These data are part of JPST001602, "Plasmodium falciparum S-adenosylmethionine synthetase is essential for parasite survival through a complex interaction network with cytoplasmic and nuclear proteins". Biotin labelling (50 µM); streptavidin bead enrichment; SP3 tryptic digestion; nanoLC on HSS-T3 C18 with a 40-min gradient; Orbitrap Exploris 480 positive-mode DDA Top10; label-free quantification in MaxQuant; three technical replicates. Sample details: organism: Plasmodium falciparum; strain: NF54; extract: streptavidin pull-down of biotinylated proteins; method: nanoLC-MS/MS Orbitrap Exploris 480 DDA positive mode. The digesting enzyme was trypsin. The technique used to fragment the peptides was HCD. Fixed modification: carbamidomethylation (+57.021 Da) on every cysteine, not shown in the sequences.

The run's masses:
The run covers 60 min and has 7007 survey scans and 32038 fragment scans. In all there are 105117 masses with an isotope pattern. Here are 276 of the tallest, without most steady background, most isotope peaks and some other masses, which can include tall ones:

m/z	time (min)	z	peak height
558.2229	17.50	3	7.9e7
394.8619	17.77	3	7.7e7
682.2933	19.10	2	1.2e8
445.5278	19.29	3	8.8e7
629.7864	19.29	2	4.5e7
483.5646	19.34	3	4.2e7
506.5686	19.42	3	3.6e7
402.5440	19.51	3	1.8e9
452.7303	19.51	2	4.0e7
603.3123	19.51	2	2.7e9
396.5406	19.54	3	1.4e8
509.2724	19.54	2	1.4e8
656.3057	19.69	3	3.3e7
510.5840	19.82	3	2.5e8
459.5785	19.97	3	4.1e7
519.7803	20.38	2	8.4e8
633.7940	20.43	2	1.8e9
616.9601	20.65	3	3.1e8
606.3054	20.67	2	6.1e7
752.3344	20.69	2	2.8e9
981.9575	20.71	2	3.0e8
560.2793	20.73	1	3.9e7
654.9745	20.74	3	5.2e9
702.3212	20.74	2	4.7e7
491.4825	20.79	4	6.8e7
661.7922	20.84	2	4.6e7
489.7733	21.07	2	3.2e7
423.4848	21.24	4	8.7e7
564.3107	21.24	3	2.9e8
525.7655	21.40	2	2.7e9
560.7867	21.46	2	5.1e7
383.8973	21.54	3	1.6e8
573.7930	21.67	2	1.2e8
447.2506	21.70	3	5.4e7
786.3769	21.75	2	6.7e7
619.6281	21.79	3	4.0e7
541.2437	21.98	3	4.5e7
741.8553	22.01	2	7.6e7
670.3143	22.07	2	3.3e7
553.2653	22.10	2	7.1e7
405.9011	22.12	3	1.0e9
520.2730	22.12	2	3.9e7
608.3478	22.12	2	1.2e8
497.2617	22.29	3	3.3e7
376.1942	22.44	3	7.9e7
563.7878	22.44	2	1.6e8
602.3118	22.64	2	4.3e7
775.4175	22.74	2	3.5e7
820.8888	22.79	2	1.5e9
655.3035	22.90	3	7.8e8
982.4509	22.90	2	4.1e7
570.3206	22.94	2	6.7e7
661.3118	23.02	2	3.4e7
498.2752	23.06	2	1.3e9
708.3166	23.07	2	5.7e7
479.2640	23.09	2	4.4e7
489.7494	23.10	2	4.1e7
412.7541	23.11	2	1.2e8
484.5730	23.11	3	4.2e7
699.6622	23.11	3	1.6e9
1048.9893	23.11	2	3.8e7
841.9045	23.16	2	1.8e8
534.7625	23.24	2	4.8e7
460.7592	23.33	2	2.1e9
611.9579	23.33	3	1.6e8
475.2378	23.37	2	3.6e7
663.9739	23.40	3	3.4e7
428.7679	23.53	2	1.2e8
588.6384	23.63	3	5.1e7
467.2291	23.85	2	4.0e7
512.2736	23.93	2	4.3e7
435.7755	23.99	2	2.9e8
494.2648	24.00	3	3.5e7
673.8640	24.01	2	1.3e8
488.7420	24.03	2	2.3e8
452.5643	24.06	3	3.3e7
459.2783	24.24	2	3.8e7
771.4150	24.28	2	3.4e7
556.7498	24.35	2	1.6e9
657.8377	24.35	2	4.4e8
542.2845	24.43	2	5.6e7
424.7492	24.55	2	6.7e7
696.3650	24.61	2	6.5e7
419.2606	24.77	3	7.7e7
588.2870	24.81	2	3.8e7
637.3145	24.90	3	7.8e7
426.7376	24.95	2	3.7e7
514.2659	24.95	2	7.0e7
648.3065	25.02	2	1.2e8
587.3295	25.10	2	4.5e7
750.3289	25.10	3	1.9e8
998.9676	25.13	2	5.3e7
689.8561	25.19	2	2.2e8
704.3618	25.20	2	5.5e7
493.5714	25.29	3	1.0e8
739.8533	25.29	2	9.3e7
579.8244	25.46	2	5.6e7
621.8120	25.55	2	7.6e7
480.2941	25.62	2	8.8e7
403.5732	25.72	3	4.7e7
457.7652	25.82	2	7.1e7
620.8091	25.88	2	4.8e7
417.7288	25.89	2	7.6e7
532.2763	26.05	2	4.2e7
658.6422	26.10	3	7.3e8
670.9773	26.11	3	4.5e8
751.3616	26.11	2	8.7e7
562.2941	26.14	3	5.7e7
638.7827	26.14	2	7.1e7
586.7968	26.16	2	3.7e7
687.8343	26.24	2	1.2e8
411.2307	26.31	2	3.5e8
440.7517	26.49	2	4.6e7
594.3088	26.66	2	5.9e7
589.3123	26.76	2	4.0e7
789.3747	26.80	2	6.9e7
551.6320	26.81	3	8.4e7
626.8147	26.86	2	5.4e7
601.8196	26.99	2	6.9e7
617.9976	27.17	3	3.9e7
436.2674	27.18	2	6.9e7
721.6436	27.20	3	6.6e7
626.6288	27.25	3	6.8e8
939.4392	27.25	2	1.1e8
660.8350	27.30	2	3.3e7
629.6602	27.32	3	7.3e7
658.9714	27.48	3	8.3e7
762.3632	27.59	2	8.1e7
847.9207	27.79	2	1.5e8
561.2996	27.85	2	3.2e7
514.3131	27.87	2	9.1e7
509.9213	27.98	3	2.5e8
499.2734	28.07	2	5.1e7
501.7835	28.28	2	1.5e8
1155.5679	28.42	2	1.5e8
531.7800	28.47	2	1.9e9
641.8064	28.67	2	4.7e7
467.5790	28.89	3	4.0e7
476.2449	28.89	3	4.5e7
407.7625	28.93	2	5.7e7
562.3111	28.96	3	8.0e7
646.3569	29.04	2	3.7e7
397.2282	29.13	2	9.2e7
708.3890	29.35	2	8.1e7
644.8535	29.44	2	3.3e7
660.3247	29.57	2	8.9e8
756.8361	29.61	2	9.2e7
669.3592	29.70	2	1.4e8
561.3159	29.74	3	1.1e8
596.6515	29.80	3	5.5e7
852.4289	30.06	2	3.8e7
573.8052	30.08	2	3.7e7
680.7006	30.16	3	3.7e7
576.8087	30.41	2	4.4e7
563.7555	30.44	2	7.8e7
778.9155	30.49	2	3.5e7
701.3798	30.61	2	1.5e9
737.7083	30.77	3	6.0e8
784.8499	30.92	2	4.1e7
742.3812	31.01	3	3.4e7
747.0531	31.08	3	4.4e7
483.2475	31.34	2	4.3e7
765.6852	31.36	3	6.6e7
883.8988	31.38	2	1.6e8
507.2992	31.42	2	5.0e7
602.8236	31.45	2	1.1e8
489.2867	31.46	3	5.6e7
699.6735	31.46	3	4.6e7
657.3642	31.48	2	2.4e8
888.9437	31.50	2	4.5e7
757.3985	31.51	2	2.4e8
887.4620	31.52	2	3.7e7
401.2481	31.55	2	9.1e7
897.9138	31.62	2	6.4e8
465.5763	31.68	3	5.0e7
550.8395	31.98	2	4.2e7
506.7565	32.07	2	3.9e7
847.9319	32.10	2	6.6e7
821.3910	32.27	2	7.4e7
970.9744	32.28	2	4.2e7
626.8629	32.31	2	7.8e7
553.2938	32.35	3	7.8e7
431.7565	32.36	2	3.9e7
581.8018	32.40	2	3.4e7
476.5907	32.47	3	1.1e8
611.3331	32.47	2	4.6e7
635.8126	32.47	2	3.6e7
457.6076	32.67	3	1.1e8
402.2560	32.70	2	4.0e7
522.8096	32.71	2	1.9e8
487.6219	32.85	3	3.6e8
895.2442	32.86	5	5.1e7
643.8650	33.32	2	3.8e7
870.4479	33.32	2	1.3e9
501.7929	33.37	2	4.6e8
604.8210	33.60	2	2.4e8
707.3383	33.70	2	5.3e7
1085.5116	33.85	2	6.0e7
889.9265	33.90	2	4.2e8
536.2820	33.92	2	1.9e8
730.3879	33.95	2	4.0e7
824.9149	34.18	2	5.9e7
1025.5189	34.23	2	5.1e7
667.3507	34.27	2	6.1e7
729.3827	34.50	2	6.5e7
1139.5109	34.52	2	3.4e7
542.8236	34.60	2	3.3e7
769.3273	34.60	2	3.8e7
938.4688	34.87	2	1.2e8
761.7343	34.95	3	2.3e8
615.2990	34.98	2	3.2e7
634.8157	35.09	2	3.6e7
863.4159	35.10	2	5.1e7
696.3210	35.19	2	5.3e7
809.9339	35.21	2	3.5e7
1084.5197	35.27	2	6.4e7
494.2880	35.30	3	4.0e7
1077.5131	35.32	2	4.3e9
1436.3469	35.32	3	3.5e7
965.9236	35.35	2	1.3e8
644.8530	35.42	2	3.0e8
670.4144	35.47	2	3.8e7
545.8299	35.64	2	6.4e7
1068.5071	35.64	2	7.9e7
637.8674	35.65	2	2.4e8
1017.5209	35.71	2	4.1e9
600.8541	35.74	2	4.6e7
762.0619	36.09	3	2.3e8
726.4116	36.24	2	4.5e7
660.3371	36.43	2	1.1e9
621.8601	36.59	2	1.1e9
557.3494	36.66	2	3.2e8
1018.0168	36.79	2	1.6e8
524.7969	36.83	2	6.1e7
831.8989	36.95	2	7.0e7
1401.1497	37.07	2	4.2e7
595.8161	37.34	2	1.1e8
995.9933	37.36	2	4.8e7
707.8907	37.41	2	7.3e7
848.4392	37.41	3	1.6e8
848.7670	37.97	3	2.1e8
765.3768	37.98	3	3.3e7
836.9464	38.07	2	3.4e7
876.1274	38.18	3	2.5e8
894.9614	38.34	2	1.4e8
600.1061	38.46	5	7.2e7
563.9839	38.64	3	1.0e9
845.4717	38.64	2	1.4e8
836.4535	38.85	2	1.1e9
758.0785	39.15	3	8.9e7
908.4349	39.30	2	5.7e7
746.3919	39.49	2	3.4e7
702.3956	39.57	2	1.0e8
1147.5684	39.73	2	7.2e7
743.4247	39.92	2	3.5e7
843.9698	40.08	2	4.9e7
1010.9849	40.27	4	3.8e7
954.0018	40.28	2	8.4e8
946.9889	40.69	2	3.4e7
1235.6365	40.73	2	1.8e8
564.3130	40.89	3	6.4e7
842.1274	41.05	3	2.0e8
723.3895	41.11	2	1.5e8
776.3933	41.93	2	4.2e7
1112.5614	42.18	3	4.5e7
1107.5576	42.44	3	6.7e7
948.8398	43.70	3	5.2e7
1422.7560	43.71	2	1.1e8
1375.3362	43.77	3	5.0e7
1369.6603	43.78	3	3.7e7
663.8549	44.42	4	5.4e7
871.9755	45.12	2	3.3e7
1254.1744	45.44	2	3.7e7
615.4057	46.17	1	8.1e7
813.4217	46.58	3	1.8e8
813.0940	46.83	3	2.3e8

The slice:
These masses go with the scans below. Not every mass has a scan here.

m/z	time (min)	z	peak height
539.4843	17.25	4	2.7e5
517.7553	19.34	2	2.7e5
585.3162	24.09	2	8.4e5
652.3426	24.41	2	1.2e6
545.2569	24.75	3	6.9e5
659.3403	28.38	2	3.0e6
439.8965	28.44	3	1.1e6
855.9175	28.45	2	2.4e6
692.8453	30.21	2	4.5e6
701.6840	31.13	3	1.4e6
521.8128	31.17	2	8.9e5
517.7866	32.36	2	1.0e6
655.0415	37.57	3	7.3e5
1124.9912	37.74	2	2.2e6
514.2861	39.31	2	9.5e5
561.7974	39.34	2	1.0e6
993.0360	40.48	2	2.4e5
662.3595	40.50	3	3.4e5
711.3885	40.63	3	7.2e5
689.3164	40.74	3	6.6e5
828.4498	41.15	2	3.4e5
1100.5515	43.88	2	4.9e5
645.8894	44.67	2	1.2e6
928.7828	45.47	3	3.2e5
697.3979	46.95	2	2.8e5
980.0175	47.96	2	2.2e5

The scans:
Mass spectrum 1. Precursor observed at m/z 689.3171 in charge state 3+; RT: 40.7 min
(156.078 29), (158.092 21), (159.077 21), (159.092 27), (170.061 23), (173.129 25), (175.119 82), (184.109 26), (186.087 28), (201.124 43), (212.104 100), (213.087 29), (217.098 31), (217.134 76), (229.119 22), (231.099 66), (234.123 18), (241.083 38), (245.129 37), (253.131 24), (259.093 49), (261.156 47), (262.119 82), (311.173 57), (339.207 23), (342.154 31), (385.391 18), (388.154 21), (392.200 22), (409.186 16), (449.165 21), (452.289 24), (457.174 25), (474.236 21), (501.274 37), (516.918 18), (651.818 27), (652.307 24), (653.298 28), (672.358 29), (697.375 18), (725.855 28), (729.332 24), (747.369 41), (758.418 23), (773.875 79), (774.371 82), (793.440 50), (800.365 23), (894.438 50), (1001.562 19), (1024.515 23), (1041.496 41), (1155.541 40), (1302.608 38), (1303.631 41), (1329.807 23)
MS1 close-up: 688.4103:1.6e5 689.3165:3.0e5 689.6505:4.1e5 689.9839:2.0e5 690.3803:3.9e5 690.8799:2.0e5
Putative peptide: EEFNPFFNFFENDKNK (0.99)
Fragment ions: 261.156 = y2, 747.369 = y6, 894.438 = y7, 1041.496 = y8, 1155.541 = y9, 1302.608 = y10, 651.818 = y10++, 773.875 = y12++, 259.093 = b2, 241.083 = b2-H2O, 388.154 = b3-H2O, 231.099 = a2, 392.200 = int. PFF, 409.186 = int. FFN, 774.371 = y12++ M+1

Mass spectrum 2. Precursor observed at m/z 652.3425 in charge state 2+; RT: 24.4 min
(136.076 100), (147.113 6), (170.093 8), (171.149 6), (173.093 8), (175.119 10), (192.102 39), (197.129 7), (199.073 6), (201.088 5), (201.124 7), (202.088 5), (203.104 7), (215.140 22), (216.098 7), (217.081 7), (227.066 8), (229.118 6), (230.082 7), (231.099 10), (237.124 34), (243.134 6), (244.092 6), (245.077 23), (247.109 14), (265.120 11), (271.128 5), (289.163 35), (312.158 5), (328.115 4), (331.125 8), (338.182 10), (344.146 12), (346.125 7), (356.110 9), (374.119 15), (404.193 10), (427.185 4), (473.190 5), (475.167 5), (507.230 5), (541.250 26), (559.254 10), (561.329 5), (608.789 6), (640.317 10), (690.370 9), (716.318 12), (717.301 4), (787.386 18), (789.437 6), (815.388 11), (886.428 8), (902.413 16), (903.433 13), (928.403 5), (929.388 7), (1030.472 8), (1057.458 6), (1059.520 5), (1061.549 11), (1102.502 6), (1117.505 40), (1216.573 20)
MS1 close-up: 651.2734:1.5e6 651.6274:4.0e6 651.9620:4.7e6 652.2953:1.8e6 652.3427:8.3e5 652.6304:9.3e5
Putative peptide: ELSANVELEATK (0.90)
Fragment ions: 147.113 = y1, 561.329 = y5, 690.370 = y6, 789.437 = y7, 1061.549 = y10, 243.134 = b2, 312.158 = b3-H2O, 215.140 = a2

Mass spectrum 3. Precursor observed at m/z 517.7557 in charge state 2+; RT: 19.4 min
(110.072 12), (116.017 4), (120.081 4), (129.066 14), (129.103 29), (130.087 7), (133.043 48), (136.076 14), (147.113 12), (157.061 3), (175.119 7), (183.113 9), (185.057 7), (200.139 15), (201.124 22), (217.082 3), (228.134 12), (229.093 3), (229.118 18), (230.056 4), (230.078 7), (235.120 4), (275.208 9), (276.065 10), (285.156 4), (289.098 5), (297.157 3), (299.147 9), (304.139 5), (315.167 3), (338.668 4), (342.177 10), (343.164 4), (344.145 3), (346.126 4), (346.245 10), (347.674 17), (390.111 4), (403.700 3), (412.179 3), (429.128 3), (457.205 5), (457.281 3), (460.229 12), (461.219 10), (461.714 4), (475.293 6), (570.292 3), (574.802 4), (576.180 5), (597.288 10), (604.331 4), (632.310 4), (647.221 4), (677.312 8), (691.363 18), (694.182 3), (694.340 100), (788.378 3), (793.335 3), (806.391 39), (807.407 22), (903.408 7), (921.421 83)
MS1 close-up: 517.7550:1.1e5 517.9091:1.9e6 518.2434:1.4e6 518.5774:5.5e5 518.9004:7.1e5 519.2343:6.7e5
Putative peptide: IDDSEEAKK (0.99)
Fragment ions: 147.113 = y1, 275.208 = y2, 346.245 = y3, 475.293 = y4, 604.331 = y5, 691.363 = y6, 806.391 = y7, 403.700 = y7++, 921.421 = y8, 461.219 = y8++, 229.118 = b2, 344.145 = b3, 129.103 = y1-H2O, 130.087 = y1-NH3, 457.281 = y4-H2O, 788.378 = y7-H2O, 903.408 = y8-H2O, 201.124 = a2, 346.126 = int. SEE

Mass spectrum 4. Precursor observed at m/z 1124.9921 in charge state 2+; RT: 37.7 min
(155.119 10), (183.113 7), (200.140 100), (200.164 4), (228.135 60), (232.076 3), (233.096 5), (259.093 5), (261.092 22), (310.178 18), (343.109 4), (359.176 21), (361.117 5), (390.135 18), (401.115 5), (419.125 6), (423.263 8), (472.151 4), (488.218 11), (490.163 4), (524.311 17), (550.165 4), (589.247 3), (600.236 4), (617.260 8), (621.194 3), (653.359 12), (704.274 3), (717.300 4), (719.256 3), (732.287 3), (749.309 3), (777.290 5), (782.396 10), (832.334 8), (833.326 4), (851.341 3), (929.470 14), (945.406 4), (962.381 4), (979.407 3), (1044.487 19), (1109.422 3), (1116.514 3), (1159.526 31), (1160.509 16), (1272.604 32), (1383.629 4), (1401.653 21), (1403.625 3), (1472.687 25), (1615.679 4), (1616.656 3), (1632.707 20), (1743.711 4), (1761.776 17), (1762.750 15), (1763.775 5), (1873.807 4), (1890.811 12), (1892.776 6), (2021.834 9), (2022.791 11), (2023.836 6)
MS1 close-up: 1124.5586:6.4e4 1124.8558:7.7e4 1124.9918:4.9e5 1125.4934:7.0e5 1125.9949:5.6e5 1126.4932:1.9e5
Putative peptide: NIMEECAELDDFEETLYK (0.99)
Fragment ions: 310.178 = y2, 423.263 = y3, 524.311 = y4, 653.359 = y5, 782.396 = y6, 929.470 = y7, 1044.487 = y8, 1159.526 = y9, 1272.604 = y10, 1401.653 = y11, 1472.687 = y12, 1632.707 = y13, 1761.776 = y14, 1890.811 = y15, 2021.834 = y16, 228.135 = b2, 359.176 = b3, 488.218 = b4, 617.260 = b5, 777.290 = b6, 1383.629 = y11-H2O, 1615.679 = y13-NH3, 1743.711 = y14-H2O, 600.236 = b5-NH3, 200.140 = a2, 232.076 = int. CA, 233.096 = int. ME-CO, 259.093 = int. EE, 261.092 = int. ME, 343.109 = int. ECA-H2O, 361.117 = int. ECA, 390.135 = int. MEE, 401.115 = int. EEC-H2O, 419.125 = int. EEC, 490.163 = int. EECA, 550.165 = int. MEEC

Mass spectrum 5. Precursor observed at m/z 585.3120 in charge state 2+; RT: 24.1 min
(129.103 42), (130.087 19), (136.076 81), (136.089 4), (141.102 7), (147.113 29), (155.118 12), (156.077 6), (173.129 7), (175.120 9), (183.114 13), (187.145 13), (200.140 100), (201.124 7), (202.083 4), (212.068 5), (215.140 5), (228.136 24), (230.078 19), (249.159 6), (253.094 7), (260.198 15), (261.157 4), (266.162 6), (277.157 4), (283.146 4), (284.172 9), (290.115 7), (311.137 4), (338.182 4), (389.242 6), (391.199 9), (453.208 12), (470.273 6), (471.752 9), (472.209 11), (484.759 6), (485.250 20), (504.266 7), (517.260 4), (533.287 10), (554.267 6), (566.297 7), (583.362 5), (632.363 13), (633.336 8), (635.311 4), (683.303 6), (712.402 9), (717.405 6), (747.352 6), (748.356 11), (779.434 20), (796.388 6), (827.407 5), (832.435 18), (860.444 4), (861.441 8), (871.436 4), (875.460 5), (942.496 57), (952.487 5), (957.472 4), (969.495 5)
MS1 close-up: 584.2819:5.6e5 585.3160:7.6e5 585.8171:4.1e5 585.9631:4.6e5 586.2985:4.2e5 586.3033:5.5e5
Putative peptide: NIYFKDELK (0.90)
Fragment ions: 147.113 = y1, 260.198 = y2, 389.242 = y3, 504.266 = y4, 632.363 = y5, 779.434 = y6, 942.496 = y7, 471.752 = y7++, 228.136 = b2, 391.199 = b3, 129.103 = y1-H2O, 130.087 = y1-NH3, 200.140 = a2, 249.159 = int. IY-CO, 277.157 = int. IY, 283.146 = int. YF-CO, 311.137 = int. YF, 554.267 = int. YFKD, 136.076 = imm(Y)
Probably co-isolated: HDSILSNNYELSVHK [z=3] - 253.094 = b2, 284.172 = y2, 453.208 = b4, 470.273 = y4, 566.297 = b5, 583.362 = y5, 712.402 = y6, 875.460 = y7

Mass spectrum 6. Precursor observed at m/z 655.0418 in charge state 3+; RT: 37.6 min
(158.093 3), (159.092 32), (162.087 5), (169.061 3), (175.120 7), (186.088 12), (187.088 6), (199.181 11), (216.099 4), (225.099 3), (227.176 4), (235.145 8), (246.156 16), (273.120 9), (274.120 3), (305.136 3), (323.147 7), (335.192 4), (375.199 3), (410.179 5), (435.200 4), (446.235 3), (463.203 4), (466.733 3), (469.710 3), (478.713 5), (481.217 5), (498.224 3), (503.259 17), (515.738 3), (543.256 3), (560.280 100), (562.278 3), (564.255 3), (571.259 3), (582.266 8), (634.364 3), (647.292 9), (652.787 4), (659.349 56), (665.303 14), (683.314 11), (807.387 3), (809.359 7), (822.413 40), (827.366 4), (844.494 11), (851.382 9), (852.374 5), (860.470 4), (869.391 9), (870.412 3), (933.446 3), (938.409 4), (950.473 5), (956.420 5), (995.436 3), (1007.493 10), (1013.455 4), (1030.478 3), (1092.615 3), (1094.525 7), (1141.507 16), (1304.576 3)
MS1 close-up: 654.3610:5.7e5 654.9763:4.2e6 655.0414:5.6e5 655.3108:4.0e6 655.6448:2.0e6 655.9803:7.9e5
Putative peptide: ILQVDSHNIVPIWITSK (0.90)
Fragment ions: 335.192 = y3, 634.364 = y5, 844.494 = y7, 227.176 = b2, 159.092 = y3-H2O++, 860.470 = y15-NH3++, 199.181 = a2
Probably co-isolated: NAHSATTWSGQYVGGAEAR [z=3] - 175.120 = y1, 186.088 = b2, 246.156 = y2, 323.147 = b3, 375.199 = y3, 410.179 = b4, 446.235 = y4, 481.217 = b5, 503.259 = y5, 560.280 = y6, 582.266 = b6, 659.349 = y7, 683.314 = b7, 822.413 = y8, 869.391 = b8, 950.473 = y9, 956.420 = b9, 1007.493 = y10, 1094.525 = y11, 1141.507 = b11

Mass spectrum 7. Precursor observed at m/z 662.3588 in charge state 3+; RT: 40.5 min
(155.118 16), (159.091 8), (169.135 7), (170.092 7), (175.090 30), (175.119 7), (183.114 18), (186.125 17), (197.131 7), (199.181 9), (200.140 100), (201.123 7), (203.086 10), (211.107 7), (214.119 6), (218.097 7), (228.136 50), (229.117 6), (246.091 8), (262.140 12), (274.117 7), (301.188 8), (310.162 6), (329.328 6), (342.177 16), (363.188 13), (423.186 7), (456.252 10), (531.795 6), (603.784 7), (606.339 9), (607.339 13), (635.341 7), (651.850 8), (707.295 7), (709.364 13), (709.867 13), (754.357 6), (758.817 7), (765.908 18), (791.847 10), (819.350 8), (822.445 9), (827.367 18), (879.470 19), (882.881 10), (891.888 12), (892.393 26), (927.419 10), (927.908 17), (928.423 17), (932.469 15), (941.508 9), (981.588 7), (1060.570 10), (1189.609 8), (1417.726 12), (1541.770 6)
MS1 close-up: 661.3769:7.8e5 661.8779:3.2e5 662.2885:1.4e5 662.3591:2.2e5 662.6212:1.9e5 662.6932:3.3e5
Putative peptide: NLNIIDLEKDVQNLTDK (0.99)
Fragment ions: 262.140 = y2, 363.188 = y3, 932.469 = y8, 1060.570 = y9, 1189.609 = y10, 651.850 = y11++, 1417.726 = y12, 709.364 = y12++, 765.908 = y13++, 822.445 = y14++, 879.470 = y15++, 228.136 = b2, 342.177 = b3, 211.107 = b2-NH3, 200.140 = a2, 201.123 = int. ID-CO, 229.117 = int. ID, 709.867 = y12++ M+1

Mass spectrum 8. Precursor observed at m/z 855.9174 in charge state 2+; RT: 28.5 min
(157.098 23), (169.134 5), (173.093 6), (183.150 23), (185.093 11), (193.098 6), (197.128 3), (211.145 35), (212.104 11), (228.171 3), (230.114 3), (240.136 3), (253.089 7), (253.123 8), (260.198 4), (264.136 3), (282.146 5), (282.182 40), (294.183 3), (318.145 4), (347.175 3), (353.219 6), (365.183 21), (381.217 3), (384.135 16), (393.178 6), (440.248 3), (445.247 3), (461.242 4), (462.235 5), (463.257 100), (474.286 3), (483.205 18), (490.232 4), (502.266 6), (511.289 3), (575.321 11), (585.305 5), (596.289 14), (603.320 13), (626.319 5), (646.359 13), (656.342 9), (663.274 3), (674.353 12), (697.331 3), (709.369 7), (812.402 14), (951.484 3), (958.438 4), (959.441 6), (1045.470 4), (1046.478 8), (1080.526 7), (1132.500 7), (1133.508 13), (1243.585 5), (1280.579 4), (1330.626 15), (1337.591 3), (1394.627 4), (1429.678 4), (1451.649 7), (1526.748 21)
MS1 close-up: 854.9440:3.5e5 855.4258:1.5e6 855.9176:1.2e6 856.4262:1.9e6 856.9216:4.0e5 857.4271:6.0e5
Putative peptide: SPPVSYEANYEDVIK (0.99)
Fragment ions: 260.198 = y2, 951.484 = y8, 1080.526 = y9, 1243.585 = y10, 1330.626 = y11, 1429.678 = y12, 1526.748 = y13, 812.402 = y14++, 185.093 = b2, 282.146 = b3, 381.217 = b4, 1451.649 = b13, 264.136 = b3-H2O, 157.098 = a2, 353.219 = a4, 294.183 = int. PPV

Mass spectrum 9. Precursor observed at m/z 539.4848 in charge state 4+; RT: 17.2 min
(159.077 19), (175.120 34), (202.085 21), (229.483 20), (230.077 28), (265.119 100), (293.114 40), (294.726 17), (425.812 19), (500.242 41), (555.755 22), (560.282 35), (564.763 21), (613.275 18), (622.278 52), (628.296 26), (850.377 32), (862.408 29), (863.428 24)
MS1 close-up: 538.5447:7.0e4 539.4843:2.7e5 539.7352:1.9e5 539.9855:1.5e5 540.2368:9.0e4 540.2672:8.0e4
Putative peptide: YEYDNNIDEHGQHTTYR (0.90)
Fragment ions: 175.120 = y1, 500.242 = y8++, 564.763 = y9++, 622.278 = y10++, 850.377 = y14++, 293.114 = b2, 555.755 = y9-H2O++, 613.275 = y10-H2O++, 265.119 = a2, 230.077 = int. DN

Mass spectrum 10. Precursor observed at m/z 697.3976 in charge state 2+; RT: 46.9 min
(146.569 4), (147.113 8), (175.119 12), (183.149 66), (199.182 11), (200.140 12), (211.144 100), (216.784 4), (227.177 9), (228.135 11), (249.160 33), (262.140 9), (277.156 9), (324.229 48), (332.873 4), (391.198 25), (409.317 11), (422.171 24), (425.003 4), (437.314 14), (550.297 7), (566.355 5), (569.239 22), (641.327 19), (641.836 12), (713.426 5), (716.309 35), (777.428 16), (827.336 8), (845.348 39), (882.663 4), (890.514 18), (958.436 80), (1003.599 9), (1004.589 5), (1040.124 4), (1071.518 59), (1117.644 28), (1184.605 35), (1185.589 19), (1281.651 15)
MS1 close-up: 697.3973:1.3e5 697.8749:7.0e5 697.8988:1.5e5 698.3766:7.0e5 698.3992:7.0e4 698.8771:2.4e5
Putative peptide: YINILNIFIDR (0.99)
Fragment ions: 175.119 = y1, 550.297 = y4, 777.428 = y6, 890.514 = y7, 1003.599 = y8, 1117.644 = y9, 277.156 = b2, 391.198 = b3, 249.160 = a2
Probably co-isolated: IPLILEFFCDK [z=2] - 147.113 = y1, 211.144 = b2, 262.140 = y2, 324.229 = b3, 422.171 = y3, 437.314 = b4, 569.239 = y4, 716.309 = y5, 845.348 = y6, 958.436 = y7, 1071.518 = y8, 1184.605 = y9

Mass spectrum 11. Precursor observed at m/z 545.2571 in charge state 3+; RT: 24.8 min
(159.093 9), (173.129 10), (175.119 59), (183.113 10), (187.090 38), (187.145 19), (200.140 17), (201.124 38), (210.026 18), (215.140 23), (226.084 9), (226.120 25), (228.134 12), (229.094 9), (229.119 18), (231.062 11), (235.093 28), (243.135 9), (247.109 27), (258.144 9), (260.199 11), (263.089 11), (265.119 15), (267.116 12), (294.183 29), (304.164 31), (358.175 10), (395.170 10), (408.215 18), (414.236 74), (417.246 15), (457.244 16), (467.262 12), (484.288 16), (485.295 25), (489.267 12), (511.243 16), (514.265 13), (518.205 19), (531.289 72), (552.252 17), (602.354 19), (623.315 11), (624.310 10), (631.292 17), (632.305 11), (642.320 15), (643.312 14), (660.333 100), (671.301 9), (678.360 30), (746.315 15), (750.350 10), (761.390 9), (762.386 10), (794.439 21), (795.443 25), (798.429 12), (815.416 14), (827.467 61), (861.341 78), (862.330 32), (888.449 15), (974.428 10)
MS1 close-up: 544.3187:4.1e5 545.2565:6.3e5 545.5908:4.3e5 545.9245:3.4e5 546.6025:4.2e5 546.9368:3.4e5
Putative peptide: KNDCLDDIENIER (0.99)
Fragment ions: 175.119 = y1, 304.164 = y2, 417.246 = y3, 531.289 = y4, 660.333 = y5, 888.449 = y7, 358.175 = b3, 518.205 = b4, 631.292 = b5, 746.315 = b6, 861.341 = b7, 974.428 = b8, 514.265 = y4-NH3, 642.320 = y5-H2O, 643.312 = y5-NH3, 226.120 = b2-NH3

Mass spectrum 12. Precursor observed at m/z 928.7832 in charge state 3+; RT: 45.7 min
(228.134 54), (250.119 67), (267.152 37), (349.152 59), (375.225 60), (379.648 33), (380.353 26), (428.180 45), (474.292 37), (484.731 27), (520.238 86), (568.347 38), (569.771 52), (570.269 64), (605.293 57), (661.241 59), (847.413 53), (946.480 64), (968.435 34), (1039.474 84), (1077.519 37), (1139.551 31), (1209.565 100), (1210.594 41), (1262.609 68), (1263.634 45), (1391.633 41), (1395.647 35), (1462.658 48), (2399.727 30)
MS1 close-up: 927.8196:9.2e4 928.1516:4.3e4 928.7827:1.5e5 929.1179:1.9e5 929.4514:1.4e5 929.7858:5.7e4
Putative peptide: HMYDNPPIAVAIAEGQMVEDEVLDK (0.99)
Fragment ions: 375.225 = y3, 474.292 = y4, 847.413 = y7, 946.480 = y8, 1077.519 = y9, 1262.609 = y11, 1391.633 = y12, 1462.658 = y13, 661.241 = b5, 379.648 = b6++, 428.180 = b7++, 968.435 = b8, 1039.474 = b9, 520.238 = b9++, 569.771 = b10++, 1209.565 = b11, 605.293 = b11++, 570.269 = b10++ M+1

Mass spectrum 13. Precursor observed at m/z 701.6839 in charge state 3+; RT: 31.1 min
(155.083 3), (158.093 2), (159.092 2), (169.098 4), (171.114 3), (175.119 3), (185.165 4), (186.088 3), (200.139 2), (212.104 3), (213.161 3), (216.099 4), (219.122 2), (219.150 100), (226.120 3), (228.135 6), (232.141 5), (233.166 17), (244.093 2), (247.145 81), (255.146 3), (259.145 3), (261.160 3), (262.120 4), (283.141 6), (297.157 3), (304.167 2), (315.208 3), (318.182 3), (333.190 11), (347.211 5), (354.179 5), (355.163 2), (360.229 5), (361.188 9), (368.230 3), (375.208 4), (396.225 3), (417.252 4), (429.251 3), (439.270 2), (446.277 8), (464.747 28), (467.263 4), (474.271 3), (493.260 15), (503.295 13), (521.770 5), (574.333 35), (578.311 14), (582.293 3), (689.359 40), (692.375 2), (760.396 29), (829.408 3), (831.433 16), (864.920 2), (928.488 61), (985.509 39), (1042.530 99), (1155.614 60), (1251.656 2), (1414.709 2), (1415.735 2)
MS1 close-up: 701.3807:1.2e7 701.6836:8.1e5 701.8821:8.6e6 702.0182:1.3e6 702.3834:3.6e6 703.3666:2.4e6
Putative peptide: FINANEYEDVKLEYLDK (0.90)
Fragment ions: 1251.656 = y10, 1414.709 = y11, 829.408 = y13++, 261.160 = b2, 375.208 = b3, 864.920 = b14++, 233.166 = a2, 347.211 = a3
Probably co-isolated: FVLGGPAADAGLTGR [z=2] - 175.119 = y1, 232.141 = y2, 247.145 = b2, 333.190 = y3, 360.229 = b3, 417.252 = b4, 446.277 = y4, 503.295 = y5, 574.333 = y6, 689.359 = y7, 760.396 = y8, 831.433 = y9, 928.488 = y10, 985.509 = y11, 1042.530 = y12, 1155.614 = y13

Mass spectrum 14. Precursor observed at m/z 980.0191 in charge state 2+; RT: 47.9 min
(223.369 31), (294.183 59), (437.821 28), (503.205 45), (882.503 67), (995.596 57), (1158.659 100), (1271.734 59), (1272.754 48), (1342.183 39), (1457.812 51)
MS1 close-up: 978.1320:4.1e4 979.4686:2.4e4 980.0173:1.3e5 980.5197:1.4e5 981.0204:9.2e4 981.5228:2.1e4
Putative peptide: DTTNANALYLYALQIFK (0.90)
Fragment ions: 294.183 = y2, 882.503 = y7, 995.596 = y8, 1158.659 = y9, 1271.734 = y10, 503.205 = b5

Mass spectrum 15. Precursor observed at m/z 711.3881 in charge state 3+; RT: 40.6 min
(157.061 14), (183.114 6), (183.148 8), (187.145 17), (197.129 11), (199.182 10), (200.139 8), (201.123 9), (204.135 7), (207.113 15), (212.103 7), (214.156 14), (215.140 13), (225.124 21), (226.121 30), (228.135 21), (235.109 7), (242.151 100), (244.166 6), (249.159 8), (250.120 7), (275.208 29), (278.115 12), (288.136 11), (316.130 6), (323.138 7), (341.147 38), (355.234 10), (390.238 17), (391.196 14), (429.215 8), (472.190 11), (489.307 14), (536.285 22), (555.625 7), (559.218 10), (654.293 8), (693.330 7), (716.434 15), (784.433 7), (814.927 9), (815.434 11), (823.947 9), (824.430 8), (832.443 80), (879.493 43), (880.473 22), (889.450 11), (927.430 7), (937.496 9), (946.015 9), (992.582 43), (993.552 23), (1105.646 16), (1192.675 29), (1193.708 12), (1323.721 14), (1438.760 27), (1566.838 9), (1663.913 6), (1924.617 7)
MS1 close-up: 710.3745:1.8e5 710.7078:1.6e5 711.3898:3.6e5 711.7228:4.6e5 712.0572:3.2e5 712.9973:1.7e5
Putative peptide: IQLNPQDMSIIYNIVDKK (0.99)
Fragment ions: 275.208 = y2, 390.238 = y3, 489.307 = y4, 716.434 = y6, 879.493 = y7, 992.582 = y8, 1105.646 = y9, 1192.675 = y10, 1323.721 = y11, 1438.760 = y12, 1566.838 = y13, 832.443 = y14++, 889.450 = y15++, 946.015 = y16++, 242.151 = b2, 355.234 = b3, 880.473 = y15-H2O++, 937.496 = y16-NH3++, 225.124 = b2-NH3, 214.156 = a2, 183.114 = int. SI-H2O, 200.139 = int. LN-CO, 201.123 = int. SI, 212.103 = int. NP, 226.121 = int. PQ, 228.135 = int. LN, 250.120 = int. YN-CO, 278.115 = int. YN, 341.147 = int. PQD, 391.196 = int. IYN, 472.190 = int. PQDM, 559.218 = int. PQDMS

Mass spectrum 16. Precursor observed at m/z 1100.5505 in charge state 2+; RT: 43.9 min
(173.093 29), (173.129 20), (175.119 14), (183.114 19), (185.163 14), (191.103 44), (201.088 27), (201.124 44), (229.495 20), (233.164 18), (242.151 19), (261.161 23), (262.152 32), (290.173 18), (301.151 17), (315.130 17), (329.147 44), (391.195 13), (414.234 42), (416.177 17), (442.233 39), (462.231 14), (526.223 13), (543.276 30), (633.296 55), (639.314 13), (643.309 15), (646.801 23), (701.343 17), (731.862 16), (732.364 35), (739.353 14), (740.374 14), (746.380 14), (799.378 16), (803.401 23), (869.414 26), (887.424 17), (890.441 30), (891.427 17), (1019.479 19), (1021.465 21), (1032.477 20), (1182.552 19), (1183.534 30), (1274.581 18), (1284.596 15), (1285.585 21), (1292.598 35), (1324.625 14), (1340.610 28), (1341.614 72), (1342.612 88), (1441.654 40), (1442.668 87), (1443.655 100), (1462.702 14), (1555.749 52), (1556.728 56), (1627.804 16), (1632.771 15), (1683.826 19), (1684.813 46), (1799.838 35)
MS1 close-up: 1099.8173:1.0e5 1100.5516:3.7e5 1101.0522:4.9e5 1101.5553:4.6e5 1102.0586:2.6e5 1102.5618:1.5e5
Putative peptide: no peptide assigned

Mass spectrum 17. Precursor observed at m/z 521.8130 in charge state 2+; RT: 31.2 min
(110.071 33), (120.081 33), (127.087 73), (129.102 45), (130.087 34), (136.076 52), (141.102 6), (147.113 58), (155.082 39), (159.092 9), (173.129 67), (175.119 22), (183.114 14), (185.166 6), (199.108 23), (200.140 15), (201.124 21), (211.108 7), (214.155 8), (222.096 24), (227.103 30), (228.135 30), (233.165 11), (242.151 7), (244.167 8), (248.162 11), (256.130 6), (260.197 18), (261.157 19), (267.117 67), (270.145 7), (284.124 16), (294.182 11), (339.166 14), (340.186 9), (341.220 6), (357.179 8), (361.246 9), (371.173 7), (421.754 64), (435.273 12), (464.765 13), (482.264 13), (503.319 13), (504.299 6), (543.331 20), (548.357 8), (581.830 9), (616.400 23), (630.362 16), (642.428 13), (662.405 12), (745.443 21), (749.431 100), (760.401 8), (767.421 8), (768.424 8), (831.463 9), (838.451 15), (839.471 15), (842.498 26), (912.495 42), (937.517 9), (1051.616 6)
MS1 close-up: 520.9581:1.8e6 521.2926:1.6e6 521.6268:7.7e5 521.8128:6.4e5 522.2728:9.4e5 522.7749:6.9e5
Putative peptide: SIPEIAALTK (0.99)
Fragment ions: 147.113 = y1, 248.162 = y2, 361.246 = y3, 503.319 = y5, 616.400 = y6, 745.443 = y7, 842.498 = y8, 421.754 = y8++, 201.124 = b2, 129.102 = y1-H2O, 130.087 = y1-NH3, 183.114 = b2-H2O, 173.129 = a2, 340.186 = int. IPE, 482.264 = int. PEIAA
Probably co-isolated: GPEVQLVAHSPWLK [z=3] - 155.082 = b2, 260.197 = y2, 284.124 = b3, 543.331 = y4, 630.362 = y5, 767.421 = y6

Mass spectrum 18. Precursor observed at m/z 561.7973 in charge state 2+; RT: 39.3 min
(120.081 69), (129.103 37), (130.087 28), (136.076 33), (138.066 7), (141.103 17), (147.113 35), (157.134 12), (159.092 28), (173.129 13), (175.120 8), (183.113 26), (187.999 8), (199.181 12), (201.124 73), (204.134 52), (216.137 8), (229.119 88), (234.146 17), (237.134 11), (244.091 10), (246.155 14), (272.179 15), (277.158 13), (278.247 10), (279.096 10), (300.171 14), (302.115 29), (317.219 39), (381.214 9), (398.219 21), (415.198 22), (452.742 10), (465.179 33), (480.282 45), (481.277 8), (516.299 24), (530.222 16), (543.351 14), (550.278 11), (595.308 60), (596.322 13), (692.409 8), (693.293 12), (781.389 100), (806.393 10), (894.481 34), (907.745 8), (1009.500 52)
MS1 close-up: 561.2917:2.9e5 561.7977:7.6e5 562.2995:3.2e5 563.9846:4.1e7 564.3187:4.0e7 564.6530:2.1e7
Putative peptide: IDIWDYLGK (0.99)
Fragment ions: 147.113 = y1, 204.134 = y2, 317.219 = y3, 480.282 = y4, 595.308 = y5, 781.389 = y6, 894.481 = y7, 1009.500 = y8, 229.119 = b2, 129.103 = y1-H2O, 130.087 = y1-NH3, 201.124 = a2, 279.096 = int. DY, 300.171 = int. IW, 302.115 = int. WD, 415.198 = int. DIW, 465.179 = int. WDY, 530.222 = int. DIWD, 136.076 = imm(Y), 159.092 = imm(W)

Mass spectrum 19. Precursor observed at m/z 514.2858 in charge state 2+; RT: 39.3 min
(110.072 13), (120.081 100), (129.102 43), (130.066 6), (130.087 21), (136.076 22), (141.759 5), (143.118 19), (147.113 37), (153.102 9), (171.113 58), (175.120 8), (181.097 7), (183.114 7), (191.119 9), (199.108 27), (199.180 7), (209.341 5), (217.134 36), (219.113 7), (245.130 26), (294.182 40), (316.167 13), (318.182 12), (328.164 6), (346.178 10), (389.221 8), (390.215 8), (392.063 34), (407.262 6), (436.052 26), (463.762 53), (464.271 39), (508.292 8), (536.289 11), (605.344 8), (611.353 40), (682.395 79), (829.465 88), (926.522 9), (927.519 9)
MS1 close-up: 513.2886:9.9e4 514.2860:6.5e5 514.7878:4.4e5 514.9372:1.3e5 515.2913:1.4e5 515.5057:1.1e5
Putative peptide: TPFAFGLFK (0.99)
Fragment ions: 147.113 = y1, 294.182 = y2, 407.262 = y3, 611.353 = y5, 682.395 = y6, 829.465 = y7, 926.522 = y8, 463.762 = y8++, 199.108 = b2, 346.178 = b3, 129.102 = y1-H2O, 130.087 = y1-NH3, 181.097 = b2-H2O, 328.164 = b3-H2O, 171.113 = a2, 318.182 = a3, 191.119 = int. FA-CO, 217.134 = int. PF-CO, 219.113 = int. FA, 245.130 = int. PF, 316.167 = int. PFA, 389.221 = int. AFGL, 120.081 = imm(F), 927.519 = y8 M+1

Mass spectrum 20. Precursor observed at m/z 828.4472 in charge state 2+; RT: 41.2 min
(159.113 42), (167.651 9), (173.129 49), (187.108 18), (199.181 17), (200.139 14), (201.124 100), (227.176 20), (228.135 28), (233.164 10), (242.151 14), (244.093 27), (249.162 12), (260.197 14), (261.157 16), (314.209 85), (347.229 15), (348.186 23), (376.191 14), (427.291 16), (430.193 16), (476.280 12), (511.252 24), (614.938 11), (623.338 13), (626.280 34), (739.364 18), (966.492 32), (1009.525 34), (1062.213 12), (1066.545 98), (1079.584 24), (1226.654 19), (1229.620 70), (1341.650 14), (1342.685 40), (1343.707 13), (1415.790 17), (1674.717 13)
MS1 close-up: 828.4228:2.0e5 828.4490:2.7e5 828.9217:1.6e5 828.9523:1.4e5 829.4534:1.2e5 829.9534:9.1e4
Putative peptide: SLILYGGTDIFESIK (0.99)
Fragment ions: 260.197 = y2, 347.229 = y3, 476.280 = y4, 623.338 = y5, 1009.525 = y9, 1066.545 = y10, 1229.620 = y11, 1342.685 = y12, 201.124 = b2, 314.209 = b3, 427.291 = b4, 173.129 = a2, 199.181 = int. LI-CO, 227.176 = int. LI
Probably co-isolated: SVQDFLNLIDYSNK [z=2] - 187.108 = b2, 261.157 = y2, 348.186 = y3, 430.193 = b4, 511.252 = y4, 626.280 = y5, 739.364 = y6, 966.492 = y8

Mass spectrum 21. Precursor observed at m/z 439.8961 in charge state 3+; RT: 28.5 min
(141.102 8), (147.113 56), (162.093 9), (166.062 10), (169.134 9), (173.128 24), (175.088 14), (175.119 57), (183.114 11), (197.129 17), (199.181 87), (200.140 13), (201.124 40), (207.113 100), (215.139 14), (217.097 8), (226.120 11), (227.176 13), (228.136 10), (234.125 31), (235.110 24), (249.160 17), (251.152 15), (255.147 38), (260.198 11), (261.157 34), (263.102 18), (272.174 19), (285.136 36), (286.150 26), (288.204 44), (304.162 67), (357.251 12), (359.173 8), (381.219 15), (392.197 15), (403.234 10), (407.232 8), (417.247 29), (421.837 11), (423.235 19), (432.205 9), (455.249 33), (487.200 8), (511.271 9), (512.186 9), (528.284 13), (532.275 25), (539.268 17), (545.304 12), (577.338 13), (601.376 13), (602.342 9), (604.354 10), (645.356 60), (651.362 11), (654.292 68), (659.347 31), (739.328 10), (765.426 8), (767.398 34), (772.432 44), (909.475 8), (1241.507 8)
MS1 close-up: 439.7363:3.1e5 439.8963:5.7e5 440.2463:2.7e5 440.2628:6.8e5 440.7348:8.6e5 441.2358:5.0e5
Putative peptide: NFFHLNQIER (0.99)
Fragment ions: 175.119 = y1, 304.162 = y2, 417.247 = y3, 545.304 = y4, 659.347 = y5, 772.432 = y6, 455.249 = y7++, 286.150 = y2-H2O, 234.125 = a2, 432.205 = int. FFH

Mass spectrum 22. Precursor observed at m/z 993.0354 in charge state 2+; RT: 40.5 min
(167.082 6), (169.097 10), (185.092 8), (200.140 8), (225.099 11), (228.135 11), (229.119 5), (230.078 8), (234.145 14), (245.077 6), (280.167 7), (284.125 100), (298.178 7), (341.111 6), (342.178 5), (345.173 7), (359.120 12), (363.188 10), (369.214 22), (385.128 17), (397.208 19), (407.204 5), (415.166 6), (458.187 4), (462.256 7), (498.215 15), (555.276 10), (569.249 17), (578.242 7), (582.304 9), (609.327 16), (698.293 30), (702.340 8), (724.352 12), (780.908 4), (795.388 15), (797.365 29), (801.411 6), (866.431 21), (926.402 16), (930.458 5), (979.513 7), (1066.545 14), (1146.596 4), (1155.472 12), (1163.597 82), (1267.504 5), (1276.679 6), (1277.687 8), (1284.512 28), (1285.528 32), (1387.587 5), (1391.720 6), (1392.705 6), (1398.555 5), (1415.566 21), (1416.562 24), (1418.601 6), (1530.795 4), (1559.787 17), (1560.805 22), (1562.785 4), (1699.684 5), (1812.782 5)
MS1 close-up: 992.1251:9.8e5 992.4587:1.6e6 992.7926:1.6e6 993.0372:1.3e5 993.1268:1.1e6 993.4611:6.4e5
Same neutral mass as scan 7, at another charge and at about the same time. The peaks in common include scan 7's b2, b3 and y3.
Putative peptide: NLNIIDLEKDVQNLTDK (0.90)
Fragment ions: 363.188 = y3, 1530.795 = y13, 228.135 = b2, 342.178 = b3, 345.173 = y3-H2O, 200.140 = a2
Probably co-isolated: SHCIAEVENDEMPADLPSLAADFVESK [z=3] - 225.099 = b2, 234.145 = y2, 385.128 = b3, 462.256 = y4, 498.215 = b4, 569.249 = b5, 609.327 = y5, 698.293 = b6, 724.352 = y6, 795.388 = y7, 797.365 = b7, 866.431 = y8, 926.402 = b8, 979.513 = y9, 1066.545 = y10, 1155.472 = b10, 1163.597 = y11, 1276.679 = y12, 1284.512 = b11, 1415.566 = b12, 1559.787 = y15

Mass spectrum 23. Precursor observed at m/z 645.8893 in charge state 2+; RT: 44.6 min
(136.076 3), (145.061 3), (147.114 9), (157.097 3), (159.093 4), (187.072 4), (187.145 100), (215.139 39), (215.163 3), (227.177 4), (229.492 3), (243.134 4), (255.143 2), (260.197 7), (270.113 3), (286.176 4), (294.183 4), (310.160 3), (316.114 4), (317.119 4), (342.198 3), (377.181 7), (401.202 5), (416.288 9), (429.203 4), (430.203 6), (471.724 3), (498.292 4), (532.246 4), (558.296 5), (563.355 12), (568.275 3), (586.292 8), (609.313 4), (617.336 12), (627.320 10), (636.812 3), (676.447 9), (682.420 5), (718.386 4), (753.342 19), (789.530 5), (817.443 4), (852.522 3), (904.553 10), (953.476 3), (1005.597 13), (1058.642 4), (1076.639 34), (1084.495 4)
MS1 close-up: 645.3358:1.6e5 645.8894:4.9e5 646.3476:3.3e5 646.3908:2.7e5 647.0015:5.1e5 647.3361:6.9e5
Putative peptide: TLATDILFGVIK (0.99)
Fragment ions: 147.114 = y1, 260.197 = y2, 416.288 = y4, 563.355 = y5, 676.447 = y6, 789.530 = y7, 904.553 = y8, 1005.597 = y9, 1076.639 = y10, 215.139 = b2, 286.176 = b3, 1058.642 = y10-H2O, 187.145 = a2, 157.097 = int. GV, 227.177 = int. IL, 401.202 = int. LATD

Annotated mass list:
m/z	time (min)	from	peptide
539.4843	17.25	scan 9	YEYDNNIDEHGQHTTYR
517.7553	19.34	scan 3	IDDSEEAKK
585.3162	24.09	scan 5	NIYFKDELK
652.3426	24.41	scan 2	ELSANVELEATK
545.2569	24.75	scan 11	KNDCLDDIENIER
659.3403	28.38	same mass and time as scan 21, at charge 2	NFFHLNQIER
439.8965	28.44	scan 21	NFFHLNQIER
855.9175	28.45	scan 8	SPPVSYEANYEDVIK
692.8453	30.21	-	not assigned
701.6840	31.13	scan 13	FINANEYEDVKLEYLDK
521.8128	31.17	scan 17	SIPEIAALTK
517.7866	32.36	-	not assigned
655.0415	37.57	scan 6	ILQVDSHNIVPIWITSK
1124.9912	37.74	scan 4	NIMEECAELDDFEETLYK
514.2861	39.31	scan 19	TPFAFGLFK
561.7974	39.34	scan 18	IDIWDYLGK
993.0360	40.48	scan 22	NLNIIDLEKDVQNLTDK
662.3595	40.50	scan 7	NLNIIDLEKDVQNLTDK
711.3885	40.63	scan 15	IQLNPQDMSIIYNIVDKK
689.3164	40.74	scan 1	EEFNPFFNFFENDKNK
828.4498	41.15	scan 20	SLILYGGTDIFESIK
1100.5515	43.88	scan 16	not assigned
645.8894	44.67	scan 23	TLATDILFGVIK
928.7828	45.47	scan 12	HMYDNPPIAVAIAEGQMVEDEVLDK
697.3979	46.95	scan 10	YINILNIFIDR
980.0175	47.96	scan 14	DTTNANALYLYALQIFK